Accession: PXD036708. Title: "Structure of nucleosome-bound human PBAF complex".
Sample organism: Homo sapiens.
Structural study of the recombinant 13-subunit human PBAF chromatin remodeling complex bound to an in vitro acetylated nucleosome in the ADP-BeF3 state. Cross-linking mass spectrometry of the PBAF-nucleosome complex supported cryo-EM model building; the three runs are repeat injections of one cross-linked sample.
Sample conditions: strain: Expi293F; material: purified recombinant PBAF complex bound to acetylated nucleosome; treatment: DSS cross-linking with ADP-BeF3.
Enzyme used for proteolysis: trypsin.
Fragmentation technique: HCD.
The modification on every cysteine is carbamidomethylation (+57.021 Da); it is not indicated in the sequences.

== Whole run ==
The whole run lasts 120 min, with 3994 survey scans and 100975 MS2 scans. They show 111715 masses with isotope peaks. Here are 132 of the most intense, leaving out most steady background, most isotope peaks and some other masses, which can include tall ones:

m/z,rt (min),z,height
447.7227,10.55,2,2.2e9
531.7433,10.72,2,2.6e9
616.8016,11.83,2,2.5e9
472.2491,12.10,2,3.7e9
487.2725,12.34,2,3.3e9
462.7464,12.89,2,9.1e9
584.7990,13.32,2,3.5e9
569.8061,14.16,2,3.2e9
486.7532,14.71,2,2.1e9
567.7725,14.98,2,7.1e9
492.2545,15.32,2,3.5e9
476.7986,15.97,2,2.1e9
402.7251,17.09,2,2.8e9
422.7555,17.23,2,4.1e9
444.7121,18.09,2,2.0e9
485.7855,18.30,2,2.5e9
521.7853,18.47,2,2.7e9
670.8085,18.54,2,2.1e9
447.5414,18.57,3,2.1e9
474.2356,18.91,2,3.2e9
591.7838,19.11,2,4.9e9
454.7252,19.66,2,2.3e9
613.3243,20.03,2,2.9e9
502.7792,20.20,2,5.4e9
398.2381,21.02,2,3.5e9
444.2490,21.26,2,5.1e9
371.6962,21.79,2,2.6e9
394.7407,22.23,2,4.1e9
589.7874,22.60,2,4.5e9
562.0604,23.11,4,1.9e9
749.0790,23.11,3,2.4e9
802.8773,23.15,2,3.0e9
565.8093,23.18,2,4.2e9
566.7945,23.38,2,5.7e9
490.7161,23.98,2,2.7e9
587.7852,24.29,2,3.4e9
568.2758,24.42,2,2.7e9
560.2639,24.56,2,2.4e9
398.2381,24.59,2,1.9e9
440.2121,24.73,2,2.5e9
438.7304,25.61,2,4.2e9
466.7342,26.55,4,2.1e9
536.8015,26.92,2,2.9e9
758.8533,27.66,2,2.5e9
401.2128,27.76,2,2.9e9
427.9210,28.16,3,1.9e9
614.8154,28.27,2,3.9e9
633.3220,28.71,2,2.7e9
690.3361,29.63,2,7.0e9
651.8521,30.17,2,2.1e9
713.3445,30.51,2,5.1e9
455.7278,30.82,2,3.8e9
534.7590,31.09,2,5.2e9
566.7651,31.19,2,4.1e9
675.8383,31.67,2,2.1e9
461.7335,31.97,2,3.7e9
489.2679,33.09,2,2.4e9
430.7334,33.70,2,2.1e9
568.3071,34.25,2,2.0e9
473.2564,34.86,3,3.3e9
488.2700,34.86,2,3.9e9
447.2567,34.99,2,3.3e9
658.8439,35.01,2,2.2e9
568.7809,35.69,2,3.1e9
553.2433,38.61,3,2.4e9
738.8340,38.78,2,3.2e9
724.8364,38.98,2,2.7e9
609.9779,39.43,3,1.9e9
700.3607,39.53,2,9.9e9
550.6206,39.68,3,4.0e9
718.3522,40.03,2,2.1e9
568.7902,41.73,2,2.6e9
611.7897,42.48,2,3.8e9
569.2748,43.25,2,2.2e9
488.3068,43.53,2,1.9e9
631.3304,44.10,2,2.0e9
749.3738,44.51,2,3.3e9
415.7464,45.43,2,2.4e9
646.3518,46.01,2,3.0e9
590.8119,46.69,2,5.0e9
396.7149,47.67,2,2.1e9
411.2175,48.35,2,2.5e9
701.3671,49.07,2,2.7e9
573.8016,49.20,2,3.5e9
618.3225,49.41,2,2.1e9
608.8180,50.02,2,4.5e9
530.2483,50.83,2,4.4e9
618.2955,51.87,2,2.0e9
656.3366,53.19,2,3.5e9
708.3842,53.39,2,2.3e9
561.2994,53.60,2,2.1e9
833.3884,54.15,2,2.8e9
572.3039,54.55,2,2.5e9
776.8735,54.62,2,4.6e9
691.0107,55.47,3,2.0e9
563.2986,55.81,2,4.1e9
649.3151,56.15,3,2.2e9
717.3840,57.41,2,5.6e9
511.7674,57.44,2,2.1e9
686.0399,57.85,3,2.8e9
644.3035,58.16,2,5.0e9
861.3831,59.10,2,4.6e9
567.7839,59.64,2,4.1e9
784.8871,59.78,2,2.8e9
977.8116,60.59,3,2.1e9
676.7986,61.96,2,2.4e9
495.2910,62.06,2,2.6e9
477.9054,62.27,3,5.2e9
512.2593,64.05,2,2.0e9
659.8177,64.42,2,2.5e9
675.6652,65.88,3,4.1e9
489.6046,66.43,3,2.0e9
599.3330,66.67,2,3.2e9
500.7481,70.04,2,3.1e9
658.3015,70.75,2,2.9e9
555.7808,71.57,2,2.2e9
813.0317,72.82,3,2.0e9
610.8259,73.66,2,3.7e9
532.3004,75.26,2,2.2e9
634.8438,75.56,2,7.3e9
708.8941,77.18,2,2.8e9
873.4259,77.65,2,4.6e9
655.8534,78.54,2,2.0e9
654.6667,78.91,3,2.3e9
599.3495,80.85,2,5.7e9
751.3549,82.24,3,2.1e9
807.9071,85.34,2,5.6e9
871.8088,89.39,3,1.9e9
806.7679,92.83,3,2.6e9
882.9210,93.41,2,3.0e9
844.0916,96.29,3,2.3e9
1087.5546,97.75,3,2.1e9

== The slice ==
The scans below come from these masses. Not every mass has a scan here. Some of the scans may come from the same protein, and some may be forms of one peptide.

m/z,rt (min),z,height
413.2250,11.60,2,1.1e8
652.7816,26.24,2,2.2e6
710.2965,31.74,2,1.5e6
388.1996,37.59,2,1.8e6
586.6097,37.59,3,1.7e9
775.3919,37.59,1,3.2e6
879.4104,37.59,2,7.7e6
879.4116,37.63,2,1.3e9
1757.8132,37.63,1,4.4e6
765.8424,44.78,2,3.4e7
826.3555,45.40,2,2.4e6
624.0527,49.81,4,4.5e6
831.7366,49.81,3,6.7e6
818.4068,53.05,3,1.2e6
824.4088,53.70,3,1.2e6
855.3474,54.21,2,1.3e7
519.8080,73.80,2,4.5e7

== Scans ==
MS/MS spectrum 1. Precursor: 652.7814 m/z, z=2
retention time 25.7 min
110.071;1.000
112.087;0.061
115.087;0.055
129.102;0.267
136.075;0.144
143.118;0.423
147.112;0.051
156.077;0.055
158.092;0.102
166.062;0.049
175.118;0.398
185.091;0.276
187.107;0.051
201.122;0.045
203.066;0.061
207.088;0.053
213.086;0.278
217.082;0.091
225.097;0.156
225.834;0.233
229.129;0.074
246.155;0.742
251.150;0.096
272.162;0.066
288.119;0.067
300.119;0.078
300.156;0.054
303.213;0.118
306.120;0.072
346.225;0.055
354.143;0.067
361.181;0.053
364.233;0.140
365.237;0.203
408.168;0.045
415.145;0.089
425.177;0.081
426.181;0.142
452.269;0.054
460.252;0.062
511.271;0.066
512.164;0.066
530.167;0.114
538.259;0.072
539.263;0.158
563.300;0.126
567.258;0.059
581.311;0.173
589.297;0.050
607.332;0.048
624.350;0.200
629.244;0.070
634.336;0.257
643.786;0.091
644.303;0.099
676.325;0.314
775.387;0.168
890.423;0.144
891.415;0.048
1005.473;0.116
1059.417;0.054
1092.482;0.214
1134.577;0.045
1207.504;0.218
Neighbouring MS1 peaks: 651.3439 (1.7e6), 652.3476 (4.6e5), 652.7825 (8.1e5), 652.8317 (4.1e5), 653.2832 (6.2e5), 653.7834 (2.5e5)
Best match: PDSDDVSEVDAR (99%)
Fragment matches:
175.118 y1
246.155 y2
361.181 y3
460.252 y4
589.297 y5
676.325 y6
775.387 y7
890.423 y8
1092.482 y10
1207.504 y11
213.086 b2
300.119 b3
415.145 b4
530.167 b5
629.244 b6
1059.417 b10
158.092 y1-NH3
229.129 y2-NH3
512.164 b5-H2O
185.091 a2
643.786 parent-H2O²⁺
112.087 R-NH3 immonium

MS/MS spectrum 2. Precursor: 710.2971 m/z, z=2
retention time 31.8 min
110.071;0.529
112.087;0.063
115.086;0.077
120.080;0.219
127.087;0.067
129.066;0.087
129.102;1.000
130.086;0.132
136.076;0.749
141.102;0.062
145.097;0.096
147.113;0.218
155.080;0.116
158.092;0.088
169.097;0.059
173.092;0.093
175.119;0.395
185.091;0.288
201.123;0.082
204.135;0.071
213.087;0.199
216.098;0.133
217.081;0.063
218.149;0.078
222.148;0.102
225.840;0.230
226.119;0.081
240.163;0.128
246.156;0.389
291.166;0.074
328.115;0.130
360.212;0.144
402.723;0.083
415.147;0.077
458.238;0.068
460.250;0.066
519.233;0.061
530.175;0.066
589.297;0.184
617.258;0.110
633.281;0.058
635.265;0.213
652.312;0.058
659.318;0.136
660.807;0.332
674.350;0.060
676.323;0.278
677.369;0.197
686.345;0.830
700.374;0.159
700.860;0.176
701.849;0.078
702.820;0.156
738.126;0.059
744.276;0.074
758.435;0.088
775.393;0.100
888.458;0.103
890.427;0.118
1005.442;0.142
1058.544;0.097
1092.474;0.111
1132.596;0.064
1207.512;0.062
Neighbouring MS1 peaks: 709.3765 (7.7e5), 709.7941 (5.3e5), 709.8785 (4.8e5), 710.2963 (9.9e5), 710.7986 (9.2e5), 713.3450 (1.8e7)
Against scan 1, this peptide measures about 115.03 Da heavier. Recurring here: scan 1's y2, y4, y5, y6, y7, y8, y10 and y11. Shifted by that mass: scan 1's b2 to 328.115 (b3 here), b3 to 415.147 (b4 here), b4 to 530.175 (b5 here), b6 to 744.276 (b7 here).
Best match: DPDSDDVSEVDAR (99%)
Fragment matches:
175.119 y1
246.156 y2
460.250 y4
589.297 y5
676.323 y6
775.393 y7
890.427 y8
1005.442 y9
1092.474 y10
1207.512 y11
213.087 b2
328.115 b3
415.147 b4
530.175 b5
744.276 b7
158.092 y1-NH3
185.091 a2
112.087 R-NH3 immonium

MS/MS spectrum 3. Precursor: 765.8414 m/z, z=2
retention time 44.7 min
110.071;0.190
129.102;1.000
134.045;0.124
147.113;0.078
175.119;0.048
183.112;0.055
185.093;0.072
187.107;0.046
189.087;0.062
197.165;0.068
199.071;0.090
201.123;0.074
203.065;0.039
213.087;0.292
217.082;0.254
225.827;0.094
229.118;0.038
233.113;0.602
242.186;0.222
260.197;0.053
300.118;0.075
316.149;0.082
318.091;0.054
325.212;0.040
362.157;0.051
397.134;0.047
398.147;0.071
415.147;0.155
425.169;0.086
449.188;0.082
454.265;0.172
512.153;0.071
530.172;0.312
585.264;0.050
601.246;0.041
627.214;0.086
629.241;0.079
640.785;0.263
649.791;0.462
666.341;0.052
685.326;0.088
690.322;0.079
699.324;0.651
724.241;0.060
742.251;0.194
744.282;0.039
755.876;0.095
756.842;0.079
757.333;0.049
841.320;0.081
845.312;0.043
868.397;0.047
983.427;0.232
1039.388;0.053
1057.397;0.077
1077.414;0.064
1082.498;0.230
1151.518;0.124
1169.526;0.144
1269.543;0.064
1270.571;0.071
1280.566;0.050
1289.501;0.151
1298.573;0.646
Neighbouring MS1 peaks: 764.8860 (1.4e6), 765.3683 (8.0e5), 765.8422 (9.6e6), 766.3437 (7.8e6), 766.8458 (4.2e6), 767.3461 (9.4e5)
Best match: KIPDPDSDDVSEVD (99%)
Fragment matches:
134.045 y1
233.113 y2
362.157 y3
449.188 y4
1077.414 y10
1289.501 y12
242.186 b2
454.265 b4
666.341 b6
868.397 b8
983.427 b9
1082.498 b10
1169.526 b11
585.264 b11²⁺
1298.573 b12
649.791 b12²⁺
699.324 b13²⁺
1151.518 b11-H2O
1280.566 b12-H2O
640.785 b12-H2O²⁺
690.322 b13-H2O²⁺
1270.571 a12
756.842 parent-H2O²⁺
757.333 parent-NH3²⁺
185.093 int PD-CO
187.107 int VS
189.087 int SE-CO
199.071 int SE-H2O
201.123 int EV-CO
203.065 int DS
213.087 int PD
217.082 int SE
229.118 int EV
300.118 int PDS
316.149 int VSE
318.091 int DSD
415.147 int DPDS
425.169 int PDPD
530.172 int PDSDD
629.241 int PDSDDV

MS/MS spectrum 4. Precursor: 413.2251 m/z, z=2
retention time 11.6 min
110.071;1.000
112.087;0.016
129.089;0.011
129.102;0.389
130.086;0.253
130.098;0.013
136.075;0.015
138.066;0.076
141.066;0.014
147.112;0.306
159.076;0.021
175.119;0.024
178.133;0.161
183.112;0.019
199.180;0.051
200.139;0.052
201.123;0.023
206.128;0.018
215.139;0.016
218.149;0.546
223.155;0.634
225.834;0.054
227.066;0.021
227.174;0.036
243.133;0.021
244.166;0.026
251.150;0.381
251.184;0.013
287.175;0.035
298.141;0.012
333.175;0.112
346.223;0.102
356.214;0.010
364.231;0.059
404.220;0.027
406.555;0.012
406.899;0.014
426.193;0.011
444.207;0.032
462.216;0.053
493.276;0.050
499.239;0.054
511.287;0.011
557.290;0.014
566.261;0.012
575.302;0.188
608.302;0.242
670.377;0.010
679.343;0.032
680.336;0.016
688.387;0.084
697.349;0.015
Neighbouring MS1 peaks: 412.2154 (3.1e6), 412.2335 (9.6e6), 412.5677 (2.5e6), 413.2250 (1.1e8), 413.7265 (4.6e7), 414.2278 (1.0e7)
Best match: HIIEN(deam)AK (99%)
Fragment matches:
147.112 y1
218.149 y2
333.175 y3
462.216 y4
575.302 y5
688.387 y6
251.150 b2
364.231 b3
493.276 b4
608.302 b5
679.343 b6
129.102 y1-H2O
130.086 y1-NH3
200.139 y2-H2O
201.123 y2-NH3
444.207 y4-H2O
557.290 y5-H2O
670.377 y6-H2O
346.223 b3-H2O
223.155 a2
404.220 parent-H2O²⁺
199.180 int II-CO
215.139 int IE-CO
227.174 int II
243.133 int IE
356.214 int IIE
110.071 H immonium

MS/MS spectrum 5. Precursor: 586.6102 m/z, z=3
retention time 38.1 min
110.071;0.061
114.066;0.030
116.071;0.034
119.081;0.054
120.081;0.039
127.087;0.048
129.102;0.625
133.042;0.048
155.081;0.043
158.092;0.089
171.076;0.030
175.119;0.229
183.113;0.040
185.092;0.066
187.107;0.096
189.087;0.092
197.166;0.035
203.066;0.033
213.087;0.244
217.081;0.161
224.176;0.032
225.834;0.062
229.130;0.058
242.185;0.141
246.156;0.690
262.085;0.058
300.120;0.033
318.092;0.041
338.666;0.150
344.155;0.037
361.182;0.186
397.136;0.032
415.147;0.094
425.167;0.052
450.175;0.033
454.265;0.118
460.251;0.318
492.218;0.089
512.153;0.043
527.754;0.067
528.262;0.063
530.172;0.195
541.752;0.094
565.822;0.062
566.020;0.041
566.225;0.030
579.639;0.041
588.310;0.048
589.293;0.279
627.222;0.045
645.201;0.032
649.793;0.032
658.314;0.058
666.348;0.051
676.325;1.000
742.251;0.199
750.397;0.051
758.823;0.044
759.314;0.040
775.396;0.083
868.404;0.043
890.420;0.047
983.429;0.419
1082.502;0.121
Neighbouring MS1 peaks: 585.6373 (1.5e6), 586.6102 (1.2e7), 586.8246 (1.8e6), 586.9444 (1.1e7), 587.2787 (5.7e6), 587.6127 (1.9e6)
Against scan 3, the neutral mass is about 227.14 Da heavier. The peaks in common include that scan's b2, b4, b6, b8, b9, b10 and b12²⁺. Shifted by that mass: that scan's y1 to 361.182 (y3 here), y2 to 460.251 (y4 here), y3 to 589.293 (y5 here), y4 to 676.325 (y6 here).
Best match: KIPDPDSDDVSEVDAR (99%)
Fragment matches:
175.119 y1
246.156 y2
361.182 y3
460.251 y4
589.293 y5
676.325 y6
338.666 y6²⁺
775.396 y7
890.420 y8
758.823 y14²⁺
242.185 b2
454.265 b4
666.348 b6
868.404 b8
983.429 b9
492.218 b9²⁺
1082.502 b10
541.752 b10²⁺
649.793 b12²⁺
158.092 y1-NH3
229.130 y2-NH3
344.155 y3-NH3
658.314 y6-H2O
224.176 b2-H2O
185.092 int PD-CO
187.107 int VS
189.087 int SE-CO
203.066 int DS
213.087 int PD
217.081 int SE
300.120 int PDS
318.092 int DSD
415.147 int DPDS
425.167 int PDPD
530.172 int PDSDD
627.222 int PDPDSD

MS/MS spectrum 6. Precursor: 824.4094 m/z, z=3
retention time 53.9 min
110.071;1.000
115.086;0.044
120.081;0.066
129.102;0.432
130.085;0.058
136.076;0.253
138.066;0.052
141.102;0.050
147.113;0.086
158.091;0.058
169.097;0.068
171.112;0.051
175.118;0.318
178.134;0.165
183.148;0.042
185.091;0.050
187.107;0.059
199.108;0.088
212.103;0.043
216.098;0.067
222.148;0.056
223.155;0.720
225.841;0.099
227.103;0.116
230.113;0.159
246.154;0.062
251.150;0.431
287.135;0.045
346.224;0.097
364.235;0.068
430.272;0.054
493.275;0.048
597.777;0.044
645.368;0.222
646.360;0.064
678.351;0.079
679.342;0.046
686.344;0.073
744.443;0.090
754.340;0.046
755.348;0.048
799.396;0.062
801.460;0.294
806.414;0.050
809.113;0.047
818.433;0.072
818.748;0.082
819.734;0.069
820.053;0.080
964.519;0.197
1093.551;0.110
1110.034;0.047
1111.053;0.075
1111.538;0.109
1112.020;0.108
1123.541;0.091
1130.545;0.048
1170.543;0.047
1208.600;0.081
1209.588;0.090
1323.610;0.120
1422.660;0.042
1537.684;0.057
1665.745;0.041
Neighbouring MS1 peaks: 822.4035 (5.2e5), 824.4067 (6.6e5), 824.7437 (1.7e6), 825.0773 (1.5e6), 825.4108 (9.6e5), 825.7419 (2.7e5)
Relative to scan 4, the neutral mass is about 1645.77 Da heavier. Shared peaks include that scan's b2, b3 and b4.
Best match: HIIENAKQDVDDEYGVSQALAR (99%)
Fragment matches:
175.118 y1
246.154 y2
430.272 y4
645.368 y6
744.443 y7
801.460 y8
964.519 y9
1093.551 y10
1208.600 y11
1323.610 y12
1422.660 y13
1537.684 y14
1665.745 y15
1111.053 y20²⁺
251.150 b2
364.235 b3
493.275 b4
678.351 b6
158.091 y1-NH3
346.224 b3-H2O
223.155 a2
818.748 parent-NH3³⁺
169.097 int VS-H2O
187.107 int VS
216.098 int SQ
287.135 int SQA
110.071 H immonium
136.076 Y immonium

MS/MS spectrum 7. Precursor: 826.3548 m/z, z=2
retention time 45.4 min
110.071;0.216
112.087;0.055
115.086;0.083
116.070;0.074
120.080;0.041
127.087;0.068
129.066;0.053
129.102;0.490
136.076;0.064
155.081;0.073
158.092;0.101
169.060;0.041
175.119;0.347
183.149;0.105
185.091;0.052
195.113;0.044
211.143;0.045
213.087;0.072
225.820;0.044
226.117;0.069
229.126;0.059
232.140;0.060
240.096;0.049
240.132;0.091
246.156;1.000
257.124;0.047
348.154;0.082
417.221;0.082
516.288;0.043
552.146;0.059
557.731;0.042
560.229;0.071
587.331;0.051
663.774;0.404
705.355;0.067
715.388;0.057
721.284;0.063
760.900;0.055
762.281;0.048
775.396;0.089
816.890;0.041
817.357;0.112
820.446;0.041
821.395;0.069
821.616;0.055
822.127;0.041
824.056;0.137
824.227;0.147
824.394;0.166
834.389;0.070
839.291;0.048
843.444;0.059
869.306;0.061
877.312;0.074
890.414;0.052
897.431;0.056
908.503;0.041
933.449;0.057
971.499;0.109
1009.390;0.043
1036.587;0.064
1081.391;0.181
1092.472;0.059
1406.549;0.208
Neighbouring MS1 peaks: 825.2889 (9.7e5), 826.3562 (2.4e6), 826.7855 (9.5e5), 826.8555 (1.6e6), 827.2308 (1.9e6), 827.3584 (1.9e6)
Compared with scan 5, the neutral mass is about 106.11 Da lighter. Recurring here: that scan's y1, y2, y7 and y8. Shifted by that mass: scan 5's b4 to 348.154 (b3 here), b6 to 560.229 (b5 here), b8 to 762.281 (b7 here), b9 to 877.312 (b8 here).
Best match: IPDPDSDDVSEVDAR + a sodium ion in place of a proton (+21.982 Da) (site open) (90%)
Fragment matches:
175.119 y1
246.156 y2
775.396 y7
890.414 y8
1092.472 y10
721.284 y13²⁺
211.143 b2
348.154 b3
560.229 b5
762.281 b7
877.312 b8
1406.549 b13
158.092 y1-NH3
229.126 y2-NH3
183.149 a2
817.357 parent-H2O²⁺
112.087 R-NH3 immonium

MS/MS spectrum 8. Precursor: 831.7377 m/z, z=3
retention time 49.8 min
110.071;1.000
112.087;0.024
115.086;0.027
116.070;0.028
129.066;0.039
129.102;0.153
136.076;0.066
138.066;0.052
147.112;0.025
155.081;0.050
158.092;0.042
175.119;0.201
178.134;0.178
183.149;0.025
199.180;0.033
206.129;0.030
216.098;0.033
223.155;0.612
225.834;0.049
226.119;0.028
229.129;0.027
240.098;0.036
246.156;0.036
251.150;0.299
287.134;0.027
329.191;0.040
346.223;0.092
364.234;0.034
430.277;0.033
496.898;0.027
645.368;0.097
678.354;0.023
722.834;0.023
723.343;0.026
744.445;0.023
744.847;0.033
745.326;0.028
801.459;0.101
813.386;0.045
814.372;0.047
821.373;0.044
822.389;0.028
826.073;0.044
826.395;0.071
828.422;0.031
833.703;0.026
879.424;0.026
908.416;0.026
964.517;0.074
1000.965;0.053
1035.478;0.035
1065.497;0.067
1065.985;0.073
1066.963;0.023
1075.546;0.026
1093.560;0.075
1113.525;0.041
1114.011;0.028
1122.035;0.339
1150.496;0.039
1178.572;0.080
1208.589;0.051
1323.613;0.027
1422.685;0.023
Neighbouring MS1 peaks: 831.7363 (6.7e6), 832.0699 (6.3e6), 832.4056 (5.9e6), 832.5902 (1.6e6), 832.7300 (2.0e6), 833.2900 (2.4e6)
Against scan 6, this peptide measures about 21.98 Da heavier. Recurring here: that scan's y6, y7, y8, y9, y10, y11, y12 and y13. Shifted by that mass, divided by the ion's charge: scan 6's y20²⁺ to 1122.035.
Best match: HIIENAKQDVDDEYGVSQALAR with a sodium ion in place of a proton (+21.982 Da) (unlocalised) (90%)
Fragment matches:
175.119 y1
246.156 y2
430.277 y4
645.368 y6
744.445 y7
801.459 y8
964.517 y9
1093.560 y10
1208.589 y11
1323.613 y12
1422.685 y13
908.416 y16²⁺
1000.965 y18²⁺
1065.497 y19²⁺
1122.035 y20²⁺
1178.572 y21²⁺
251.150 b2
364.234 b3
678.354 b6
158.092 y1-NH3
229.129 y2-NH3
1075.546 y10-H2O
1113.525 y20-NH3²⁺
346.223 b3-H2O
223.155 a2
216.098 int SQ
287.134 int SQA
110.071 H immonium
112.087 R-NH3 immonium
136.076 Y immonium

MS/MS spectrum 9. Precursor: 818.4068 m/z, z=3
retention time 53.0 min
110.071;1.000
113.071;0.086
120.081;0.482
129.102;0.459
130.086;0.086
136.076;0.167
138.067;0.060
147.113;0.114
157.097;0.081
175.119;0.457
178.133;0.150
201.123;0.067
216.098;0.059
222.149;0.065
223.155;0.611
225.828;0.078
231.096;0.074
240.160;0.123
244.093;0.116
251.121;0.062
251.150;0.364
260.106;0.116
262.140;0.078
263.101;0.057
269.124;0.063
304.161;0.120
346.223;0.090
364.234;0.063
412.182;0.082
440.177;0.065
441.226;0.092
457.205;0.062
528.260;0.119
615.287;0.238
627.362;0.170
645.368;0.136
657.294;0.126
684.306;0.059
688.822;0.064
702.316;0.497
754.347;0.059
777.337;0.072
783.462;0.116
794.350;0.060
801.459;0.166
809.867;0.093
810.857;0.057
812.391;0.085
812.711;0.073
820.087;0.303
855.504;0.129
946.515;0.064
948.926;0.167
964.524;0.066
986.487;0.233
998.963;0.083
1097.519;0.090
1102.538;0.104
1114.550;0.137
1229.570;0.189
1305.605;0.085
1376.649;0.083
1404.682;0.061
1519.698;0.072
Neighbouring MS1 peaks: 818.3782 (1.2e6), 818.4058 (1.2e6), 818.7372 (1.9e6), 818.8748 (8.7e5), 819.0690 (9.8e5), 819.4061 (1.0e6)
Best match: no reliable match

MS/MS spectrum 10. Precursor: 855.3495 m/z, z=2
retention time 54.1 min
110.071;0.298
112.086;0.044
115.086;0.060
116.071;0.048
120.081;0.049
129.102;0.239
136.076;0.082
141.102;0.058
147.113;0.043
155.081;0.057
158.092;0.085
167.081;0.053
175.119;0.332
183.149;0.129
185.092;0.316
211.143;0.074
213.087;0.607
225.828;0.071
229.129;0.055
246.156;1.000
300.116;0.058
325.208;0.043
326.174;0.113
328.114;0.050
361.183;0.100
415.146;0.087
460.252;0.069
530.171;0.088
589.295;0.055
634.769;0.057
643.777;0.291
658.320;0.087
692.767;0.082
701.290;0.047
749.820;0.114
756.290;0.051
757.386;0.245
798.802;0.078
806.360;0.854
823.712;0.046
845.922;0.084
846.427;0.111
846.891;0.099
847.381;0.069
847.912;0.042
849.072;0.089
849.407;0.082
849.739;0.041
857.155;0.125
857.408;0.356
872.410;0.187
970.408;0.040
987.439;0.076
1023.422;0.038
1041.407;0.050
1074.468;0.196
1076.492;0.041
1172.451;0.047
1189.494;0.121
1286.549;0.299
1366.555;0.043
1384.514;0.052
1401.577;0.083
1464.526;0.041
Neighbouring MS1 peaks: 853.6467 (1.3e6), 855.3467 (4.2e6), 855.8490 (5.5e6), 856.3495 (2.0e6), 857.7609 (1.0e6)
Against scan 5, the neutral mass is about 48.12 Da lighter. The peaks in common include that scan's y1, y2, y3, y4 and y5.
Best match: IPDPDSDDVS(ph)EVDAR (99%)
Fragment matches:
175.119 y1
246.156 y2
361.183 y3
460.252 y4
589.295 y5
756.290 y6
1172.451 y10
1384.514 y12
692.767 y12²⁺
798.802 y14²⁺
211.143 b2
326.174 b3
1464.526 b13
158.092 y1-NH3
229.129 y2-NH3
658.320 y6-H3PO4
757.386 y7-H3PO4
872.410 y8-H3PO4
987.439 y9-H3PO4
1074.468 y10-H3PO4
1189.494 y11-H3PO4
1286.549 y12-H3PO4
643.777 y12-H3PO4²⁺
1401.577 y13-H3PO4
701.290 y13-H3PO4²⁺
749.820 y14-H3PO4²⁺
1023.422 b10-H3PO4
1366.555 b13-H3PO4
183.149 a2
806.360 parent-H3PO4²⁺
185.092 int PD-CO
213.087 int PD
300.116 int PDS
328.114 int DPD
415.146 int DPDS
530.171 int PDSDD
112.086 R-NH3 immonium

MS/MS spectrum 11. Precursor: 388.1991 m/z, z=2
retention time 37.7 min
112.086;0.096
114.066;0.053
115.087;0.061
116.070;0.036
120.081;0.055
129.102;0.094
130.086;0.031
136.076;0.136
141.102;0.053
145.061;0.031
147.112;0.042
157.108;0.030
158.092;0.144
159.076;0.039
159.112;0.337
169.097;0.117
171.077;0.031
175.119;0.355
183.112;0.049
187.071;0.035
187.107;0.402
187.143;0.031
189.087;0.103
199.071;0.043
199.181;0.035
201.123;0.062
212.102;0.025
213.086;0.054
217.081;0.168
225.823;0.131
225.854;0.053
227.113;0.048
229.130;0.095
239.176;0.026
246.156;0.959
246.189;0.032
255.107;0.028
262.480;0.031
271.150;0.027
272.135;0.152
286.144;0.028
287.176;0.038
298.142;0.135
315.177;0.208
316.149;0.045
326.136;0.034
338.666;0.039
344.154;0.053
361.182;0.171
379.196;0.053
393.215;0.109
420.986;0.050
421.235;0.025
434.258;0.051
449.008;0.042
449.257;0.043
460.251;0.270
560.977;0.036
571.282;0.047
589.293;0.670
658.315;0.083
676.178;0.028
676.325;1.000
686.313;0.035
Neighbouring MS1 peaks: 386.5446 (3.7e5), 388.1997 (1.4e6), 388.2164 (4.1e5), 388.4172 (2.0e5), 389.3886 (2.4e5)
Compared with scan 1, the neutral mass is about 529.16 Da lighter. Recurring here: scan 1's y1, y2, y3, y4, y5 and y6.
Best match: VSEVDAR (99%)
Fragment matches:
175.119 y1
246.156 y2
361.182 y3
460.251 y4
589.293 y5
676.325 y6
338.666 y6²⁺
187.107 b2
316.149 b3
157.108 y1-H2O
158.092 y1-NH3
229.130 y2-NH3
344.154 y3-NH3
571.282 y5-H2O
286.144 y5-H2O²⁺
658.315 y6-H2O
169.097 b2-H2O
298.142 b3-H2O
159.112 a2
379.196 parent-H2O²⁺
159.076 int DA-CO
187.071 int DA
189.087 int SE-CO
199.071 int SE-H2O
217.081 int SE
112.086 R-NH3 immonium

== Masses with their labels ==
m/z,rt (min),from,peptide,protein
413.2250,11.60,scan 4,HIIEN(deam)AK,SMARCA4 (or a close relative)
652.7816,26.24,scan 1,PDSDDVSEVDAR,SMARCA4
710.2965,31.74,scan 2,DPDSDDVSEVDAR,SMARCA4
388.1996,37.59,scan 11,VSEVDAR,SMARCA4
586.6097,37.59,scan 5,KIPDPDSDDVSEVDAR,SMARCA4
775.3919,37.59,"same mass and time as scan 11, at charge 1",VSEVDAR,SMARCA4
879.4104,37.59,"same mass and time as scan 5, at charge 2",KIPDPDSDDVSEVDAR,SMARCA4
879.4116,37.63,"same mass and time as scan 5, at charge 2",KIPDPDSDDVSEVDAR,SMARCA4
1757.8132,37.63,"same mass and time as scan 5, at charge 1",KIPDPDSDDVSEVDAR,SMARCA4
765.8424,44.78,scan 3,KIPDPDSDDVSEVD,SMARCA4
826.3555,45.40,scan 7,"IPDPDSDDVSEVDAR and a sodium ion in place of a proton (+21.982 Da), position not fixed by the fragments",SMARCA4
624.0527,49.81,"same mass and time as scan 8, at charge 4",HIIENAKQDVDDEYGVSQALAR + a sodium ion in place of a proton (+21.982 Da) (site open),SMARCA4
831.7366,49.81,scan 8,HIIENAKQDVDDEYGVSQALAR with a sodium ion in place of a proton (+21.982 Da); the site is not settled,SMARCA4
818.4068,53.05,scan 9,not assigned,-
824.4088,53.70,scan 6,HIIENAKQDVDDEYGVSQALAR,SMARCA4
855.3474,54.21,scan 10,IPDPDSDDVS(ph)EVDAR,SMARCA4
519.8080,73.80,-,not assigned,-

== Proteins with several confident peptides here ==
- Scans 1, 2, 3, 4, 5, 6, 7, 8, 10 and 11: 8 peptides of SWI/SNF-related matrix-associated actin-dependent regulator of chromatin subfamily A member 4 (SMARCA4, P51532). These scans cover residues 689-726 of its 1647 residues. 1 of the peptides could also come from a close relative.